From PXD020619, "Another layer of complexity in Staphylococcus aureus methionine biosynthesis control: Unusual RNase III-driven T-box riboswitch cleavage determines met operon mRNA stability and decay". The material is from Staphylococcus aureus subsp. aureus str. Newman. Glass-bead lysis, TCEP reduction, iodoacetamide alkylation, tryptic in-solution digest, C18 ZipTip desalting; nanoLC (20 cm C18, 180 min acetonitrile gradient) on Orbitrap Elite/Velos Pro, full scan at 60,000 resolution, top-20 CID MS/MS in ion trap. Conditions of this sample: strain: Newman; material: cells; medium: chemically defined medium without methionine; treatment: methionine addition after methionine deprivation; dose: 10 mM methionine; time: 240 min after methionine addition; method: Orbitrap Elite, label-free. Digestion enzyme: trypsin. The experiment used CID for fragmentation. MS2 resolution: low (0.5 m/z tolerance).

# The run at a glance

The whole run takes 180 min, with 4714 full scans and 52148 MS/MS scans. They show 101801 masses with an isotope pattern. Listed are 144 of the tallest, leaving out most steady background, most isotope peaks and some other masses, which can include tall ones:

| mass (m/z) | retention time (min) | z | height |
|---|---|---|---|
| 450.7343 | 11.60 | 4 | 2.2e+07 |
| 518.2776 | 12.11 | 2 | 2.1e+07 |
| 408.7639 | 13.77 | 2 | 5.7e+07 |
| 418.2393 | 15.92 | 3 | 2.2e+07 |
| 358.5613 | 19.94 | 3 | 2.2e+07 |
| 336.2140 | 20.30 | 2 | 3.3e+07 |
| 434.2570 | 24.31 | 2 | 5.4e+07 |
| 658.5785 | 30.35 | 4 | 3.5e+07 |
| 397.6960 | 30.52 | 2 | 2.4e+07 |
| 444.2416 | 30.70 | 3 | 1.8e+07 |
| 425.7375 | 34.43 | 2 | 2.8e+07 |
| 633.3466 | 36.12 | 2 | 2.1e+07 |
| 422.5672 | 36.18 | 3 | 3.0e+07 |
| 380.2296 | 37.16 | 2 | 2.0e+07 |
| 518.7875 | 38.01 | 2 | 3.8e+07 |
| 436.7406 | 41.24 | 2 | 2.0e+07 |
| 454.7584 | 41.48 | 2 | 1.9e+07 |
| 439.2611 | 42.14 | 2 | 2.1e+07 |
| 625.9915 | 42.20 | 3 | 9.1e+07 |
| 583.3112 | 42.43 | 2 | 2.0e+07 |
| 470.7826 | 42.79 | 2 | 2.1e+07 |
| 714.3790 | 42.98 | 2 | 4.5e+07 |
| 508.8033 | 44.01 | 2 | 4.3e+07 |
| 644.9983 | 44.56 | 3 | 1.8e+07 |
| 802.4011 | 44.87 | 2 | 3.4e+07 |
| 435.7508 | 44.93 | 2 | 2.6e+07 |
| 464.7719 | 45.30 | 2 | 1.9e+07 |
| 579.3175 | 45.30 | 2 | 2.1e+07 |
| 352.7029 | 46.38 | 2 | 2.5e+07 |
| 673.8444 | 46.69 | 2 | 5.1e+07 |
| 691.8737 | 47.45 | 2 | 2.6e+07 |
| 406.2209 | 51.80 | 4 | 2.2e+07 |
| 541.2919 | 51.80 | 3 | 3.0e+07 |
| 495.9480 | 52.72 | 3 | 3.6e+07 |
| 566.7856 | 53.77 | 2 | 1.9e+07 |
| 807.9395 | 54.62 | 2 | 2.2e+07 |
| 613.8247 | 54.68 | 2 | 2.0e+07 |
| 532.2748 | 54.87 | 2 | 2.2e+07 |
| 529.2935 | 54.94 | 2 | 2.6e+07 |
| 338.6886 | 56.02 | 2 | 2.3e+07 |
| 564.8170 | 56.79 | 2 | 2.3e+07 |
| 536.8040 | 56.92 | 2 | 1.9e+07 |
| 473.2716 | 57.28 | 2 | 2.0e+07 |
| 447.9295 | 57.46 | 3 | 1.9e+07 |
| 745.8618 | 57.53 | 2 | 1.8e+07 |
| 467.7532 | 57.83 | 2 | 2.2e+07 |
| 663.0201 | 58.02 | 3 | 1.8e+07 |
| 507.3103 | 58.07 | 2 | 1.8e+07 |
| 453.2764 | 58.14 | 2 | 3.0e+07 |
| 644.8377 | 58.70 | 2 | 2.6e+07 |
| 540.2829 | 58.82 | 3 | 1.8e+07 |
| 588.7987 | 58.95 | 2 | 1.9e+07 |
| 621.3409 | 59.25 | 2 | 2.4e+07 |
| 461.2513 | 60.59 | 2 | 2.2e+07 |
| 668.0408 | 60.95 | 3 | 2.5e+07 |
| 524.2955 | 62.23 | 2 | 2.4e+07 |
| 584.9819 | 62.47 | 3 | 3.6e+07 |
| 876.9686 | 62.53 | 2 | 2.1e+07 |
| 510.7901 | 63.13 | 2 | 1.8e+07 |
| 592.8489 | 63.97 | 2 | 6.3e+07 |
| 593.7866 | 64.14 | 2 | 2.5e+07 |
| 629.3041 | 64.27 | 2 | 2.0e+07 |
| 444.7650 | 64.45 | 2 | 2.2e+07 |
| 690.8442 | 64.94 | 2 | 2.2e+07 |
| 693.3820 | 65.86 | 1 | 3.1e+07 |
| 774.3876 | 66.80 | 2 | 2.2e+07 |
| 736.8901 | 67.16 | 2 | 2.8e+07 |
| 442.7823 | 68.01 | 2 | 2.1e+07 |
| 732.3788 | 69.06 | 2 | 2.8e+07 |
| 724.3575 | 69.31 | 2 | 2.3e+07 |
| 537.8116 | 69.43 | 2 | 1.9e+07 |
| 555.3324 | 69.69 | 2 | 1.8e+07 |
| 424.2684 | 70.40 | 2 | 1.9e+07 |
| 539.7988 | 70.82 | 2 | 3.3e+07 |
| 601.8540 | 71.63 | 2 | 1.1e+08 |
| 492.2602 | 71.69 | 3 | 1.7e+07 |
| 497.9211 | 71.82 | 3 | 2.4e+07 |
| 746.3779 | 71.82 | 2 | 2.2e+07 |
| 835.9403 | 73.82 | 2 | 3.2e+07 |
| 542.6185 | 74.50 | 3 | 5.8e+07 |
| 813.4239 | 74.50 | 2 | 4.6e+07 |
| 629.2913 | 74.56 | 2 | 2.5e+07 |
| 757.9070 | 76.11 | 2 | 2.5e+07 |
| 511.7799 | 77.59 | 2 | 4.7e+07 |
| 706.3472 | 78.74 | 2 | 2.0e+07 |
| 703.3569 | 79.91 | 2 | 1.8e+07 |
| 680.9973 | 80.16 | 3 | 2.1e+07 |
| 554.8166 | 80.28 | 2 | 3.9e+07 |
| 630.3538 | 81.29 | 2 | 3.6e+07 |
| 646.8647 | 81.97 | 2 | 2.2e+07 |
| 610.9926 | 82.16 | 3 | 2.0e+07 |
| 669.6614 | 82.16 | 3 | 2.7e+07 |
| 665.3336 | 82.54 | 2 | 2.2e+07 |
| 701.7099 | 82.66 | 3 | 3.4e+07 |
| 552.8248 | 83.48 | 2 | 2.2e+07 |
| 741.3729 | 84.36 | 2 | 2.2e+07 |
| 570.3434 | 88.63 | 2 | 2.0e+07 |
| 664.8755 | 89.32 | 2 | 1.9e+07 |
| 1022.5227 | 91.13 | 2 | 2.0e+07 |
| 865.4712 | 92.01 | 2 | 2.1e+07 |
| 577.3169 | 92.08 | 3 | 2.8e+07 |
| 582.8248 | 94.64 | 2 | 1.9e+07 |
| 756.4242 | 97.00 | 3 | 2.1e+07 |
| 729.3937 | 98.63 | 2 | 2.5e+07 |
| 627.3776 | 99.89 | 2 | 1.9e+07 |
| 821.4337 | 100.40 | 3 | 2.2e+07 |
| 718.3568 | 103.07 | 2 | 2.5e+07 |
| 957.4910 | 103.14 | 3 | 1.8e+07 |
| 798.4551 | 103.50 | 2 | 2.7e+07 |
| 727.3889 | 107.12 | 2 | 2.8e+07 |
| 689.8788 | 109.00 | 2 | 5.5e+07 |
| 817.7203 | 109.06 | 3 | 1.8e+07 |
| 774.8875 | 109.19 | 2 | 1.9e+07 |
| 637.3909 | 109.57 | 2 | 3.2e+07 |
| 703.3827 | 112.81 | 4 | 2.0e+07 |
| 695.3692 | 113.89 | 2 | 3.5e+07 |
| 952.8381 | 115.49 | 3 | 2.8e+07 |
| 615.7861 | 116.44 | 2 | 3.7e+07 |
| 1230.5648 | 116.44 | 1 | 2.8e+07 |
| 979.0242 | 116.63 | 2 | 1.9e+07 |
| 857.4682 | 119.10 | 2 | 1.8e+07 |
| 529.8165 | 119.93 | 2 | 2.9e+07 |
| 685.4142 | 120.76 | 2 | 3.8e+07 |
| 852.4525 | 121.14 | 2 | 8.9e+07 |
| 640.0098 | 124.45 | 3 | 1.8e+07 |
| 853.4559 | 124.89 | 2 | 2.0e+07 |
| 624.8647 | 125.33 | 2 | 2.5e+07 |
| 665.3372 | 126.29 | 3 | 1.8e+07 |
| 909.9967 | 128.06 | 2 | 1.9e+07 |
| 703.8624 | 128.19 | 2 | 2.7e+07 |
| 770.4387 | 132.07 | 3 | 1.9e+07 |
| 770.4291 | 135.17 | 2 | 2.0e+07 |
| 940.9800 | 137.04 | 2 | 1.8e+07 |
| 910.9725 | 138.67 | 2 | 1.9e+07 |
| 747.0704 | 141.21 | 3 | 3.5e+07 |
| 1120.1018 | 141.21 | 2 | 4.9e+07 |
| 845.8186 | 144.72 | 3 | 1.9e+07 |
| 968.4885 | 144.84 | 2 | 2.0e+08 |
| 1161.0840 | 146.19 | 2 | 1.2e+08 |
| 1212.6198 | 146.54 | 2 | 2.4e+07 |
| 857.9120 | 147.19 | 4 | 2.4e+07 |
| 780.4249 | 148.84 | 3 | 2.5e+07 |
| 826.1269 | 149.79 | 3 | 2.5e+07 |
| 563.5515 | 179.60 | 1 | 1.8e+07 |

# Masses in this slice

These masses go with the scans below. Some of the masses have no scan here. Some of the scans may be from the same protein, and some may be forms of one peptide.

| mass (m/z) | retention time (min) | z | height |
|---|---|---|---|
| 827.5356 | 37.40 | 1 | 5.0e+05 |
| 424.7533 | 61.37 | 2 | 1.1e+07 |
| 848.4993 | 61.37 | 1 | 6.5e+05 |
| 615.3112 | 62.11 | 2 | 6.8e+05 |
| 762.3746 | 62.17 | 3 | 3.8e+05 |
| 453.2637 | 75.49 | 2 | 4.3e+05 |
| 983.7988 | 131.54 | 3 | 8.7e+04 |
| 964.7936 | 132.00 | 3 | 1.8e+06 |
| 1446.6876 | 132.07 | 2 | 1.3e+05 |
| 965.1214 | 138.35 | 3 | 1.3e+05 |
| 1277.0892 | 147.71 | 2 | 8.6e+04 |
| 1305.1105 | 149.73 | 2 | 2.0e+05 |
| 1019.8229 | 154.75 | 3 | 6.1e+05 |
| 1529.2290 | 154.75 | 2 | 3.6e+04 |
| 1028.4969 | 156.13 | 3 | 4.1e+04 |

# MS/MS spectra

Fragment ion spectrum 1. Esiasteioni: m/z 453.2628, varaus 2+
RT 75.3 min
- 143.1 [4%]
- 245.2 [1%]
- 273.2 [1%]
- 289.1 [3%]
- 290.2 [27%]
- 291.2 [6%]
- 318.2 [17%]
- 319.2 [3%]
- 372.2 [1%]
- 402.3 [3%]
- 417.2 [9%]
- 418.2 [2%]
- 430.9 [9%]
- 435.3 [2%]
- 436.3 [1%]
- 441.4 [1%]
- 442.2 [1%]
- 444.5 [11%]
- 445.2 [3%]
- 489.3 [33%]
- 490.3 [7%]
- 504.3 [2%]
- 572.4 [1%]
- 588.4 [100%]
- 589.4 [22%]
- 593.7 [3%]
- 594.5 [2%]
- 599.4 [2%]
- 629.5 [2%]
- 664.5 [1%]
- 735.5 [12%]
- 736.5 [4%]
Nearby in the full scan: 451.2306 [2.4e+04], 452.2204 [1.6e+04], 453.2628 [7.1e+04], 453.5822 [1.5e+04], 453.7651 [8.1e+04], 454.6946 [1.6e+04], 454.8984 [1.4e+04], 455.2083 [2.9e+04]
Annotation: 143.1 a1, 289.1 y2, 290.2 a2, 318.2 b2, 402.3 y3, 417.2 b3, 418.2 b3 M+1, 444.5 precursor-H2O^2+, 489.3 y4, 490.3 y4 M+1, 504.3 b4, 588.4 y5, 589.4 y5 M+1, 735.5 y6, 736.5 y6 M+1
Proposed sequence: [Carbamidomethyl]-LFVSLNR (85%); or something else (15%)
Protein: Catalase (katA, Q99UE2) (or a close relative)

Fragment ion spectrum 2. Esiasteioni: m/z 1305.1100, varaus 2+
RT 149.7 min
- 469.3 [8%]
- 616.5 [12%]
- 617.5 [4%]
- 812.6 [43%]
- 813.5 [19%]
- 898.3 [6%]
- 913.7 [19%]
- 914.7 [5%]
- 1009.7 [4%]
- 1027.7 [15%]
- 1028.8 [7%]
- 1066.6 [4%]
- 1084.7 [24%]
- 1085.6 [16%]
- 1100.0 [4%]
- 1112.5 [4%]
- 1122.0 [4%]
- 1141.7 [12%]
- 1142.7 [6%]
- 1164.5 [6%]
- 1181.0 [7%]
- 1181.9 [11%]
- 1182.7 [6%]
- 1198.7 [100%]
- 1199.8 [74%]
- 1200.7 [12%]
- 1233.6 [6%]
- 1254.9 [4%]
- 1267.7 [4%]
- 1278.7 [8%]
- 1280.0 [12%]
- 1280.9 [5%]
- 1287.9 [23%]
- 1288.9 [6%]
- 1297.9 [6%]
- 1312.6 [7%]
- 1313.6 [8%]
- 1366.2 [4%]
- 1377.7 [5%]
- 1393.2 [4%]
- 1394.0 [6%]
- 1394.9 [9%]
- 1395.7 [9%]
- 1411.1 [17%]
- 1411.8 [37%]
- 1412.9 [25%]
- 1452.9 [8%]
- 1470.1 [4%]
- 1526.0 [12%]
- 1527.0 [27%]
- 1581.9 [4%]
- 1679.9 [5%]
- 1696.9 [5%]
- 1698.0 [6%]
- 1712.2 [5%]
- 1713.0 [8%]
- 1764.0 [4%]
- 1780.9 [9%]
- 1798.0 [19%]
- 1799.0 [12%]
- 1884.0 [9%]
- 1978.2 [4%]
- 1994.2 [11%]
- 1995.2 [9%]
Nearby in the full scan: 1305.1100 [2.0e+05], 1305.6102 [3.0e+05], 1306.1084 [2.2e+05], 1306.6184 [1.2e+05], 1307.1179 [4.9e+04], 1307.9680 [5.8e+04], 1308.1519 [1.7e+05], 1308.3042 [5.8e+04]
Annotation: 616.5 y4, 617.5 y4 M+1, 812.6 y6, 813.5 y6 M+1, 913.7 y7, 914.7 y7 M+1, 1009.7 y8-H2O, 1027.7 y8, 1028.8 y8 M+1, 1066.6 b8-H2O, 1084.7 b8, 1085.6 b8 M+1, 1122.0 y19^2+, 1141.7 y9, 1142.7 y9 M+1, 1198.7 y10, 1199.8 y10 M+1, 1297.9 y11, 1312.6 b10, 1313.6 b10 M+1, 1394.9 b11-NH3, 1395.7 b11-NH3 M+1, 1411.1 y12, 1411.8 b11, 1412.9 b11 M+1, 1526.0 y13, 1679.9 b14-NH3, 1696.9 b14, 1698.0 b14 M+1, 1712.2 y14, 1780.9 b15-NH3, 1798.0 b15, 1799.0 b15 M+1, 1994.2 b17 or y17-H2O
Proposed sequence: [Carbamidomethyl]-FYTEEGNWDLVGNNTPVFFFR (70%); or something else (30%)
Protein: Catalase (katA, Q99UE2) (or a close relative), if the peptide is right

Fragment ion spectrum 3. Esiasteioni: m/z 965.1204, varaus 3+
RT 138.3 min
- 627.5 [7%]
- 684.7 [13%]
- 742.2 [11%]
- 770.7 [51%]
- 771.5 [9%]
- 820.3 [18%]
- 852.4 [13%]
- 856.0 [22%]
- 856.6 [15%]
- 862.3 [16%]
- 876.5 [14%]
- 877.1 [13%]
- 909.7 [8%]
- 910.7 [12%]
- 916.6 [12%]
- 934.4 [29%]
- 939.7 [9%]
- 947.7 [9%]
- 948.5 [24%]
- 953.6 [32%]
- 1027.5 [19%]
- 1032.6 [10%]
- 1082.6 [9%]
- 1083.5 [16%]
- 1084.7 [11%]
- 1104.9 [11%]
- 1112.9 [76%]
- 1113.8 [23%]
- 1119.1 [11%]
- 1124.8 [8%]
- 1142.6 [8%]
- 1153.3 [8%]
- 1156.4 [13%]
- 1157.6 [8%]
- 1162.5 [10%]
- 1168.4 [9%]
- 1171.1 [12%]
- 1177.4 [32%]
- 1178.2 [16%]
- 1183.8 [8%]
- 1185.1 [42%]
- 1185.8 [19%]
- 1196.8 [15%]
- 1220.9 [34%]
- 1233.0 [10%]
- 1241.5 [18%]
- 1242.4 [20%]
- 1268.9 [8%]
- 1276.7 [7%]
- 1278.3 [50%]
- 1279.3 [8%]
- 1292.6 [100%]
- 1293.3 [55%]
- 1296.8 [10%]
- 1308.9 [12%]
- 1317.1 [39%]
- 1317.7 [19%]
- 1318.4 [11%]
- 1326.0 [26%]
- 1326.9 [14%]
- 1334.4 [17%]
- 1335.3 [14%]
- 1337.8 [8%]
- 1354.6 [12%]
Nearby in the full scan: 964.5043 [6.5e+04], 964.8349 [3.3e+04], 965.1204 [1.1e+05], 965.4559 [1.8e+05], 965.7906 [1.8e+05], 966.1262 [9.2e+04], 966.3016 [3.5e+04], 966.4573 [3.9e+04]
Annotation: 627.5 y10^2+, 742.2 y12^2+ or y19^3+, 770.7 y13^2+, 876.5 y15^2+, 1027.5 b8, 1112.9 y19^2+, 1142.6 b9, 1177.4 y20^2+, 1241.5 y21^2+, 1354.6 b11
Proposed sequence: FYTEEGNWDLVGNN[Deamidated]TPVFFFRDPK (50%); or FYTEEGNWDLVGN[Deamidated]NTPVFFFRDPK (30%); or something else (20%)
Protein: Catalase (katA, Q99UE2) (or a close relative), if the peptide is right

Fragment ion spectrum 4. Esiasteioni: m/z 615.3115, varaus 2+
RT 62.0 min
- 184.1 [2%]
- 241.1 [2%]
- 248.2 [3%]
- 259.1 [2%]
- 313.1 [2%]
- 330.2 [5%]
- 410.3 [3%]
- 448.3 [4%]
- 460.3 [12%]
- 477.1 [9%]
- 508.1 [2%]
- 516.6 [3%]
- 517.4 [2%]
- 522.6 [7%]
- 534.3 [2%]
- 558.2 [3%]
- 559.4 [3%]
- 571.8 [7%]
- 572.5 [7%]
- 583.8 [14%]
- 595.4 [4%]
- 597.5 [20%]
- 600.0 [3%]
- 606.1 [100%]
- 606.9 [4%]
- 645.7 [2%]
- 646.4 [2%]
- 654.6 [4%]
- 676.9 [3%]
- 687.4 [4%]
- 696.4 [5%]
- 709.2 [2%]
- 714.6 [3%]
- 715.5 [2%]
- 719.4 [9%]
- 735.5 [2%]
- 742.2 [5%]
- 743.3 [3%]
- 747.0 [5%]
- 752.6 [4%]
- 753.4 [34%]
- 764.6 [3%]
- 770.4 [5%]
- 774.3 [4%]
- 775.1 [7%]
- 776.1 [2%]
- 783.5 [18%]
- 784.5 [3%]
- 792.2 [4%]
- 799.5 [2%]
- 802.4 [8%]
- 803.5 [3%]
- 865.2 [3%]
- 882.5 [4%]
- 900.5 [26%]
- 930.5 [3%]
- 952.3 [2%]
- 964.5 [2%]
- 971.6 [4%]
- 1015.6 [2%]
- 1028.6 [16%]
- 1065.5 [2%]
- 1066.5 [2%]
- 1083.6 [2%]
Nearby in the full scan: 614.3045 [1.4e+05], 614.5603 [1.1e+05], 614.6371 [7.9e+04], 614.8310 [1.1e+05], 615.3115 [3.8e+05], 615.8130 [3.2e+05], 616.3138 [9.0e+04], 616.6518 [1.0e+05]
Annotation: 184.1 b2-H2O, 241.1 b3-H2O, 248.2 y2, 259.1 b3, 448.3 y4, 460.3 b5-NH3, 477.1 b5 or y9-H2O^2+, 534.3 b6, 595.4 y5, 606.1 precursor-H2O^2+, 696.4 y6, 753.4 y7, 882.5 y8-H2O, 900.5 y8, 964.5 b10-H2O, 971.6 y9, 1028.6 y10, 1065.5 b11-H2O, 1083.6 b11
Proposed sequence: [Carbamidomethyl]-GSGAFGTFTVTK (80%); or something else (20%)
Protein: Catalase (katA, Q99UE2) (or a close relative), if the peptide is right

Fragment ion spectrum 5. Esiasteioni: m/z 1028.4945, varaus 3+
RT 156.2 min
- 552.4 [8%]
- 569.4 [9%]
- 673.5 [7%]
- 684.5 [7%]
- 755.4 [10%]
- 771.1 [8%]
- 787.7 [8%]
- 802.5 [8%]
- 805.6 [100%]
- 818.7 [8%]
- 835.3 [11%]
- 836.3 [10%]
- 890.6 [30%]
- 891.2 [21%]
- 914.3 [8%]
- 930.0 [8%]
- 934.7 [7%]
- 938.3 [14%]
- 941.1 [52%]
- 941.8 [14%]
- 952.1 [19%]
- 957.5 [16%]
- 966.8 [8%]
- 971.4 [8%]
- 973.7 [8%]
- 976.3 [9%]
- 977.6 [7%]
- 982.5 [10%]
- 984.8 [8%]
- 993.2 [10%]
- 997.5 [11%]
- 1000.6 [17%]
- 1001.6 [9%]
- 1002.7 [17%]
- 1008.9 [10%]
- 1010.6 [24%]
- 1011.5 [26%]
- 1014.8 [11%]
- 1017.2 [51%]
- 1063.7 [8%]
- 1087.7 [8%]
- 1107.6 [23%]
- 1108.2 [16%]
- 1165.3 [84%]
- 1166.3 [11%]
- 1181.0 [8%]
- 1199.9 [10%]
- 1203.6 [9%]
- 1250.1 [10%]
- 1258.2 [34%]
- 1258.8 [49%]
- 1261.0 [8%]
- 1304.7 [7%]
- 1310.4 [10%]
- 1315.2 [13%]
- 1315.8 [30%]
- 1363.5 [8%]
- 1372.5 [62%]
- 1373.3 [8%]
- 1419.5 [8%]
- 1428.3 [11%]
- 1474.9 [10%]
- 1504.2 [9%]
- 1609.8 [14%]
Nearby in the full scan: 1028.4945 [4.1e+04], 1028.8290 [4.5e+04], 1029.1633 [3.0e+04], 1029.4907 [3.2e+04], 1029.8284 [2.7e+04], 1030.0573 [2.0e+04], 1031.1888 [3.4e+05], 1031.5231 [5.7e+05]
Annotation: 755.4 b6, 805.6 y14^2+, 835.3 y7, 890.6 y16^2+, 941.1 y17^2+, 1011.5 b17^2+, 1017.2 b8, 1107.6 y19^2+, 1165.3 y20^2+, 1258.2 y21^2+, 1304.7 b10, 1315.2 y22^2+, 1372.5 y23^2+, 1609.8 y14
Proposed sequence: [Delta:H(2)C(2)]-DAQNNWDFWTGLPEALHQVTILMSDR (85%); or something else (15%)
Protein: Catalase (katA, Q99UE2) (or a close relative)

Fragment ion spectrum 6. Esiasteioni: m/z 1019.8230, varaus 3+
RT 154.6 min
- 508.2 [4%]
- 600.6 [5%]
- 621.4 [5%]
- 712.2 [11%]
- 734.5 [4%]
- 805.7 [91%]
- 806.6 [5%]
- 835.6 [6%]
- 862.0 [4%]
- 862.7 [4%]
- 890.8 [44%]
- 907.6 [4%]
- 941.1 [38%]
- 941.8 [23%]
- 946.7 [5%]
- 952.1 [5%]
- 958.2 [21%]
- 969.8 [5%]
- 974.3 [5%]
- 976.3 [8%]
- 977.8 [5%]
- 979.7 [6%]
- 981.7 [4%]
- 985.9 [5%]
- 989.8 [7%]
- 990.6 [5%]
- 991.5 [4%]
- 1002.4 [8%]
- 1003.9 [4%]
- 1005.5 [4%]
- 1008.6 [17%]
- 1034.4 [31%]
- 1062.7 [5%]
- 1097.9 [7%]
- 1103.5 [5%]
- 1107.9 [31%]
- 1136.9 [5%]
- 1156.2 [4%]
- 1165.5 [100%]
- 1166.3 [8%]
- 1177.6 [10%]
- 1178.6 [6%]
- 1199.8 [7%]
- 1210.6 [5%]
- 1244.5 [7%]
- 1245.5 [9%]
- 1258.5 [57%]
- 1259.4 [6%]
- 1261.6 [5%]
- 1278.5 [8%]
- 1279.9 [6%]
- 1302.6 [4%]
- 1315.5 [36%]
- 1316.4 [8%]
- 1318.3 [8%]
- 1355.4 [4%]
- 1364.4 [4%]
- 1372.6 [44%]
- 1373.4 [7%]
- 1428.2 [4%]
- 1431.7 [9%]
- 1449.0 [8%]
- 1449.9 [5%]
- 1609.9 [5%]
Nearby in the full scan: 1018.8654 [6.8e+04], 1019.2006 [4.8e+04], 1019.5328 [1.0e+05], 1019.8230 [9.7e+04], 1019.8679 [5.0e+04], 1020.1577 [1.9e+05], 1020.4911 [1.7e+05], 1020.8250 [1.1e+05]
Compared with scan 5, this peptide measures about 26.01 Da lighter. Recurring here: scan 5's y14^2+, y16^2+, y17^2+, y19^2+, y20^2+, y21^2+, y22^2+ and y23^2+. Shifted by that mass: that scan's b10 to 1278.5.
Annotation: 508.2 y4, 621.4 y5, 712.2 b6-NH3, 734.5 y6, 805.7 y14^2+, 835.6 y7, 862.0 y15^2+, 890.8 y16^2+, 941.1 y17^2+, 958.2 y24^3+, 1034.4 y18^2+, 1107.9 y19^2+, 1165.5 y20^2+, 1177.6 b9, 1178.6 b9 M+1, 1199.8 y10, 1258.5 y21^2+, 1261.6 b10-NH3, 1278.5 b10, 1315.5 y22^2+, 1372.6 y23^2+, 1431.7 b12-NH3, 1449.0 b12, 1449.9 b12 M+1, 1609.9 y14
Proposed sequence: DAQNNWDFWTGLPEALHQVTILMSDR (99%)
Protein: Catalase (katA, Q99UE2) (or a close relative)

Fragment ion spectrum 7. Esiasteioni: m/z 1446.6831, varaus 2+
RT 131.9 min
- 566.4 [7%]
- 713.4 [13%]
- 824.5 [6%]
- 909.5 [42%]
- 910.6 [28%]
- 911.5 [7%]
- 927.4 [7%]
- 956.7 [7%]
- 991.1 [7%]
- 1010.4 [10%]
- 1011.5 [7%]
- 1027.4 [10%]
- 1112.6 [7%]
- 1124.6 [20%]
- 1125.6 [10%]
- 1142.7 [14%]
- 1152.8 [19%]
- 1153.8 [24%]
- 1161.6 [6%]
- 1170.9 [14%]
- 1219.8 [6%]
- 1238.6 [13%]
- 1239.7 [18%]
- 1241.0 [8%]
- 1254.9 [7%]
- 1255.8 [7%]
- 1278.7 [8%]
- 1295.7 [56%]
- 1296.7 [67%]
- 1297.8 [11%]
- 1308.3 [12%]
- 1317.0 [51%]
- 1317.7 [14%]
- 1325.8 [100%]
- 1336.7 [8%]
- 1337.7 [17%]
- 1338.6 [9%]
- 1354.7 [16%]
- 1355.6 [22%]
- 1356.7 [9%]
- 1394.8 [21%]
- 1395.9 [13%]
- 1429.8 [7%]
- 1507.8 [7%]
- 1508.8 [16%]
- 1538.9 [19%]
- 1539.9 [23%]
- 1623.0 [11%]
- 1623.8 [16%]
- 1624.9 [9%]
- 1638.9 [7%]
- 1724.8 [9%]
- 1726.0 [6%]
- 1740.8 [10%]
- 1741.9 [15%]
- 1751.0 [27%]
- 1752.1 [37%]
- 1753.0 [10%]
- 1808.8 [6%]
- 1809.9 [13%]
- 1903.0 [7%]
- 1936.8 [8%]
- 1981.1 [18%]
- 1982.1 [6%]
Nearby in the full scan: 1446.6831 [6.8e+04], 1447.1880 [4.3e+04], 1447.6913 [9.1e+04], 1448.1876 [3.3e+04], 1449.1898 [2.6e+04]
Annotation: 824.5 b7-NH3, 956.7 y7, 1010.4 b8-NH3, 1011.5 b8-NH3 M+1, 1027.4 b8, 1124.6 b9-H2O, 1125.6 b9-H2O M+1, 1142.7 b9, 1152.8 y9, 1238.6 b10-NH3, 1336.7 b11-H2O, 1337.7 b11-NH3, 1338.6 b11-NH3 M+1, 1354.7 b11, 1394.8 b12-NH3, 1395.9 b12-NH3 M+1, 1507.8 b13-H2O, 1508.8 b13-NH3, 1538.9 y13, 1740.8 b15, 1751.0 y15, 1809.9 a16
Proposed sequence: FYTEEGNWDLVGNNTPVFFFRDPK (90%)
Protein: Catalase (katA, Q99UE2) (or a close relative)

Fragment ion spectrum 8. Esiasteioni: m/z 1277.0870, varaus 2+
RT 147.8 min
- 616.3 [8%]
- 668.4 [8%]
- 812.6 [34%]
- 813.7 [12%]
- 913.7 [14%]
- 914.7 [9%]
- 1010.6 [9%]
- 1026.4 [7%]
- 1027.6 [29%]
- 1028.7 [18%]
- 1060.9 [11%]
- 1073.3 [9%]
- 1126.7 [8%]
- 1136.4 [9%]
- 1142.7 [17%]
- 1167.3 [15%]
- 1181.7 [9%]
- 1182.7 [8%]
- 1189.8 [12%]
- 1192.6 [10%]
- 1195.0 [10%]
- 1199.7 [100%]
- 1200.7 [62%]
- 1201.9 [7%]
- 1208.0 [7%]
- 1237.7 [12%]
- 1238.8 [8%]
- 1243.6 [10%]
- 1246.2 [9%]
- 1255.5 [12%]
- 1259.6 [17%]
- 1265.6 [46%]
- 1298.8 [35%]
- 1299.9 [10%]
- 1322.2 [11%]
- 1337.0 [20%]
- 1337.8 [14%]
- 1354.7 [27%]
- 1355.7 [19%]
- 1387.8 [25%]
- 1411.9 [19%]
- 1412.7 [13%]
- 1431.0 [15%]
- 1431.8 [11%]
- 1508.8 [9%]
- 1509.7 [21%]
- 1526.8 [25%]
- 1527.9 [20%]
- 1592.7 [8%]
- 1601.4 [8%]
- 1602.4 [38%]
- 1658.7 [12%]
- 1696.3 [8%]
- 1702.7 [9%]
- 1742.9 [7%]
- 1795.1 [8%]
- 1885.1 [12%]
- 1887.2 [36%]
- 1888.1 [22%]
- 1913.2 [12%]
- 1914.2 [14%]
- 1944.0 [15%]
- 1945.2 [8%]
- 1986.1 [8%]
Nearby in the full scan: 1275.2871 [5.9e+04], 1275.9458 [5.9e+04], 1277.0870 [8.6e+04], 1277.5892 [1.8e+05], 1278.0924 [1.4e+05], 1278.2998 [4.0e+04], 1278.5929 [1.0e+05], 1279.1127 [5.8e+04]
Compared with scan 7, this peptide measures about 339.19 Da lighter. Recurring here: that scan's b8 and b11. Moved by the same mass: that scan's y13 to 1199.7 (y10 here), y15 to 1411.9 (y12 here).
Annotation: 616.3 y4, 812.6 y6, 813.7 y6 M+1, 913.7 y7, 914.7 y7 M+1, 1010.6 b8-NH3, 1027.6 b8, 1028.7 y8, 1142.7 y9, 1181.7 y10-H2O, 1199.7 y10, 1200.7 y10 M+1, 1237.7 b10-H2O, 1238.8 b10-H2O M+1, 1255.5 b10, 1298.8 y11, 1299.9 y11 M+1, 1354.7 b11, 1355.7 b11 M+1, 1411.9 y12, 1412.7 y12 M+1, 1508.8 b13-NH3, 1526.8 y13, 1527.9 y13 M+1
Proposed sequence: FYTEEGNWDLVGNN[Deamidated]TPVFFFR (75%); or FYTEEGNWDLVGN[Deamidated]NTPVFFFR (10%)
Protein: Catalase (katA, Q99UE2) (or a close relative)

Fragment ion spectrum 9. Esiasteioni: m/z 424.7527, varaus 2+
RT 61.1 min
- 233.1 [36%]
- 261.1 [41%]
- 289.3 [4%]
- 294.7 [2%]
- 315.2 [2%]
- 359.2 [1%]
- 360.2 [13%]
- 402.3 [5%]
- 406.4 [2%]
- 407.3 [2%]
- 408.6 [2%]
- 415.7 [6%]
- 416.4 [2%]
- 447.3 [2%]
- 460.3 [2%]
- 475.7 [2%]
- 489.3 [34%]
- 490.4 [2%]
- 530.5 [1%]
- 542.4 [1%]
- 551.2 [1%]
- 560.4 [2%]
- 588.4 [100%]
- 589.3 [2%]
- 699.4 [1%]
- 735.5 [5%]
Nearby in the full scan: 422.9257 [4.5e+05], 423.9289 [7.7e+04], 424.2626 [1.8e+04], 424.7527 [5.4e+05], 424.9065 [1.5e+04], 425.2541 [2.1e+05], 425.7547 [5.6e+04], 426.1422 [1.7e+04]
Against scan 1, this peptide measures about 57.02 Da lighter. Recurring here: scan 1's y2, y3, y4, y5 and y6. Shifted by that mass: scan 1's b2 to 261.1, b3 to 360.2, b4 to 447.3.
Annotation: 233.1 a2, 261.1 b2, 289.3 y2, 360.2 b3, 402.3 y3, 415.7 precursor-H2O^2+, 447.3 b4, 489.3 y4, 490.4 y4 M+1, 560.4 b5, 588.4 y5, 589.3 y5 M+1, 735.5 y6
Proposed sequence: LFVSLNR (99%)
Protein: Catalase (katA, Q99UE2) (or a close relative)

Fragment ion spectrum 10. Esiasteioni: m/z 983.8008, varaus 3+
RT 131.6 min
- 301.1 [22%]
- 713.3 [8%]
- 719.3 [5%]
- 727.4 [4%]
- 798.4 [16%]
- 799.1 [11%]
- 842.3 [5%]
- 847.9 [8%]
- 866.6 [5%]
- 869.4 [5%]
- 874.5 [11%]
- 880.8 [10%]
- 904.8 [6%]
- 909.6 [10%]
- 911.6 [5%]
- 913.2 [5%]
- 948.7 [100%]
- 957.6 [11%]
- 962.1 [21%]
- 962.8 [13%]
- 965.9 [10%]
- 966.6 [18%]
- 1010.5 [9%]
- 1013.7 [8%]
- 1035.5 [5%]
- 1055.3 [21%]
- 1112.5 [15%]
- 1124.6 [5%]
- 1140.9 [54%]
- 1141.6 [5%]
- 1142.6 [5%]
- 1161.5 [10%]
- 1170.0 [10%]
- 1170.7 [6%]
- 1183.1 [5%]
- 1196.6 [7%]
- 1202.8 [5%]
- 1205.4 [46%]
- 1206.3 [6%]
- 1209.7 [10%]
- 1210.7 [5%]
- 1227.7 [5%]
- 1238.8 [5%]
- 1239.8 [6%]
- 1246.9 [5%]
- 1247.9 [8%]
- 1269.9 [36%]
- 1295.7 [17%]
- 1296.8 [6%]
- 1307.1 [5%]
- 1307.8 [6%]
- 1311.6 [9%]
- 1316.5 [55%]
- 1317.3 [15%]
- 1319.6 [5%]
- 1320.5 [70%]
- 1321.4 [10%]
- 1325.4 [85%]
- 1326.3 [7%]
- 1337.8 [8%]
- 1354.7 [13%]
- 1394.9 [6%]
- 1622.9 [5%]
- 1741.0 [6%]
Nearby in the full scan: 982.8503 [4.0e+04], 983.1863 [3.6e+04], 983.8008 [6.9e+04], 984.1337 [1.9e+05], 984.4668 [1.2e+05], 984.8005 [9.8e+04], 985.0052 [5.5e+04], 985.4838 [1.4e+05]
Annotation: none made
Proposed sequence: no reliable match

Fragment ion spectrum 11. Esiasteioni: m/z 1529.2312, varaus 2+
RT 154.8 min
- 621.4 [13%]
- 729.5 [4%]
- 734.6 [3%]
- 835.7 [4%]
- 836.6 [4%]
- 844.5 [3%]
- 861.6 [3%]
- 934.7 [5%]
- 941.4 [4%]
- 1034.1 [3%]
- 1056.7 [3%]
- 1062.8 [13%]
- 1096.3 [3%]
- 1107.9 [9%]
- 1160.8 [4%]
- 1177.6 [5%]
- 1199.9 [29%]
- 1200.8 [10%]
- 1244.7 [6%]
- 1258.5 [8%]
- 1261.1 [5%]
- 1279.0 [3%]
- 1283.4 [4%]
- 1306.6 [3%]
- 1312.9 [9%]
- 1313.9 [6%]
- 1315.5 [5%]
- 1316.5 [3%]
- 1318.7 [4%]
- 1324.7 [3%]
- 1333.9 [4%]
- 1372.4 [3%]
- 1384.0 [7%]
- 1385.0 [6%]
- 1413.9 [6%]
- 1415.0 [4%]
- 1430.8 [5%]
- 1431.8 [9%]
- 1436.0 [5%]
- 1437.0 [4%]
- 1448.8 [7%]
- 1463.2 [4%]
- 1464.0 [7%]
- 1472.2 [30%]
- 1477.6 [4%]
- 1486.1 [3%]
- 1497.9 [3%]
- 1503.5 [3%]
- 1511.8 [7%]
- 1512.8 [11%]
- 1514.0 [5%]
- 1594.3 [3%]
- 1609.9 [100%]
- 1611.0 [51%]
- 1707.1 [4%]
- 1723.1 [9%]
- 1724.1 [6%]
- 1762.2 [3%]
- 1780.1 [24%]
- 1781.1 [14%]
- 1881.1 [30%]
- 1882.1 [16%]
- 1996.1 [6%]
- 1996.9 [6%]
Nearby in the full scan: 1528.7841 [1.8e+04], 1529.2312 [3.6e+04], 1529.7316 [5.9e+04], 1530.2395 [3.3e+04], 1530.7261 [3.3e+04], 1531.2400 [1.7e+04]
The same neutral mass as scan 6, at another charge and at about the same time. Shared peaks include that scan's y10, y14, y17^2+, y18^2+, y19^2+, y21^2+, y22^2+ and y23^2+.
Annotation: 621.4 y5, 729.5 b6, 734.6 y6, 835.7 y7, 844.5 b7, 934.7 y8, 941.4 y17^2+, 1034.1 y18^2+, 1062.8 y9, 1107.9 y19^2+, 1177.6 b9, 1199.9 y10, 1200.8 y10 M+1, 1258.5 y21^2+, 1312.9 y11, 1313.9 y11 M+1, 1315.5 y22^2+, 1318.7 b11-NH3, 1372.4 y23^2+, 1384.0 y12, 1385.0 y12 M+1, 1430.8 b12-H2O, 1431.8 b12-NH3, 1448.8 b12, 1512.8 y13, 1514.0 y13 M+1, 1609.9 y14, 1611.0 y14 M+1, 1723.1 y15, 1724.1 y15 M+1, 1762.2 y16-H2O, 1780.1 y16, 1781.1 y16 M+1, 1881.1 y17, 1882.1 y17 M+1, 1996.1 b17, 1996.9 b17 M+1
Proposed sequence: DAQNNWDFWTGLPEALHQVTILMSDR (99%)
Protein: Catalase (katA, Q99UE2) (or a close relative)

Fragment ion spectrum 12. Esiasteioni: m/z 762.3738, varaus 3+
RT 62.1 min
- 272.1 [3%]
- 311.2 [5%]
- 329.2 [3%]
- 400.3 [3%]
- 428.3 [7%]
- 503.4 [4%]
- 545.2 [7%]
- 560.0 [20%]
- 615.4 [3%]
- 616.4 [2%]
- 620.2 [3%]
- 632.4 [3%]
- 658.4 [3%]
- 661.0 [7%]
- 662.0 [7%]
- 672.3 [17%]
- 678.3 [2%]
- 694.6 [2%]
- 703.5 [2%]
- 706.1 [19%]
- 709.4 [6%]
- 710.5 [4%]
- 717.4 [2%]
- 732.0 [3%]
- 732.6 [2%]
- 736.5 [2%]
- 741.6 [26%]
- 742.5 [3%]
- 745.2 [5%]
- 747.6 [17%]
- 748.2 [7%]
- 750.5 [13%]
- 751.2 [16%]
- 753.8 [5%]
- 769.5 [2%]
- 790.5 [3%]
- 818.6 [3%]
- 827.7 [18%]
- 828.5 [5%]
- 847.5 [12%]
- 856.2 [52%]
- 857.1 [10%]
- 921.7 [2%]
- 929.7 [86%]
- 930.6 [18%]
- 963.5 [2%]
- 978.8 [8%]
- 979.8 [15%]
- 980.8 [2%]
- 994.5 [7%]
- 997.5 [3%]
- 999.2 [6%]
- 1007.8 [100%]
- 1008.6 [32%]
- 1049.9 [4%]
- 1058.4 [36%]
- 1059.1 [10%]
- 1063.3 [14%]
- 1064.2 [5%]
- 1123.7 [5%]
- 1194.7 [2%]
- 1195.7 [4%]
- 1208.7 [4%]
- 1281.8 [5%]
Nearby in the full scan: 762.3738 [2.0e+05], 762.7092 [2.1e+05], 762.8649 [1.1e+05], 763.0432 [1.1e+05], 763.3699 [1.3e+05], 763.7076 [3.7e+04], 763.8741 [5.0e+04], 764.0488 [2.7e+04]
Annotation: 400.3 y4, 428.3 b4, 560.0 y10^2+, 661.0 y12^2+, 672.3 y19^3+ or b19^3+, 706.1 y20^3+, 751.2 b7-H2O, 769.5 b7, 827.7 y15^2+ or b15^2+, 856.2 y16^2+, 929.7 y17^2+, 1007.8 y19^2+ or b19^2+, 1058.4 y20^2+
Proposed sequence: [Carbamidomethyl]-LTGVFGHPVSDRENSMTAGPR (85%); or something else (15%)
Protein: Catalase (katA, Q99UE2) (or a close relative)

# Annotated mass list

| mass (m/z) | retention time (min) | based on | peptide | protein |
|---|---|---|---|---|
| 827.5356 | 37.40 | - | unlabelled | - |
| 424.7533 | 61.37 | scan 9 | LFVSLNR | katA (or a close relative) |
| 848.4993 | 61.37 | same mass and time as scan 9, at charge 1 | LFVSLNR | katA (or a close relative) |
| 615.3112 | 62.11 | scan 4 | [Carbamidomethyl]-GSGAFGTFTVTK (uncertain) | katA (or a close relative), if the peptide is right |
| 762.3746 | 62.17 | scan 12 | [Carbamidomethyl]-LTGVFGHPVSDRENSMTAGPR | katA (or a close relative) |
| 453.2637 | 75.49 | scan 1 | [Carbamidomethyl]-LFVSLNR | katA (or a close relative) |
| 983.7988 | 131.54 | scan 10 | unlabelled | - |
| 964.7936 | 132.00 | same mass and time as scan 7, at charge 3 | FYTEEGNWDLVGNNTPVFFFRDPK | katA (or a close relative) |
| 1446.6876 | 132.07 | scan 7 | FYTEEGNWDLVGNNTPVFFFRDPK | katA (or a close relative) |
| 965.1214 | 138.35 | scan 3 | FYTEEGNWDLVGNN[Deamidated]TPVFFFRDPK (only a guess) | katA (or a close relative), if the peptide is right |
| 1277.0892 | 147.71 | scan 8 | FYTEEGNWDLVGNN[Deamidated]TPVFFFR (site uncertain) | katA (or a close relative) |
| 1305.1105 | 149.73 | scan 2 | [Carbamidomethyl]-FYTEEGNWDLVGNNTPVFFFR (uncertain) | katA (or a close relative), if the peptide is right |
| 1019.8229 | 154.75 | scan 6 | DAQNNWDFWTGLPEALHQVTILMSDR | katA (or a close relative) |
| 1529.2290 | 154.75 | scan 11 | DAQNNWDFWTGLPEALHQVTILMSDR | katA (or a close relative) |
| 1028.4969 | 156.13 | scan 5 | [Delta:H(2)C(2)]-DAQNNWDFWTGLPEALHQVTILMSDR | katA (or a close relative) |

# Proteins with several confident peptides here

- Scans 1, 5, 6, 7, 8, 9, 11 and 12: 5 peptides of Catalase (katA, Q99UE2). These scans cover residues 8-28, 117-147 and 159-184 of its 505 residues. Each could also come from a close relative. Scans 2, 3 and 4 may belong here too.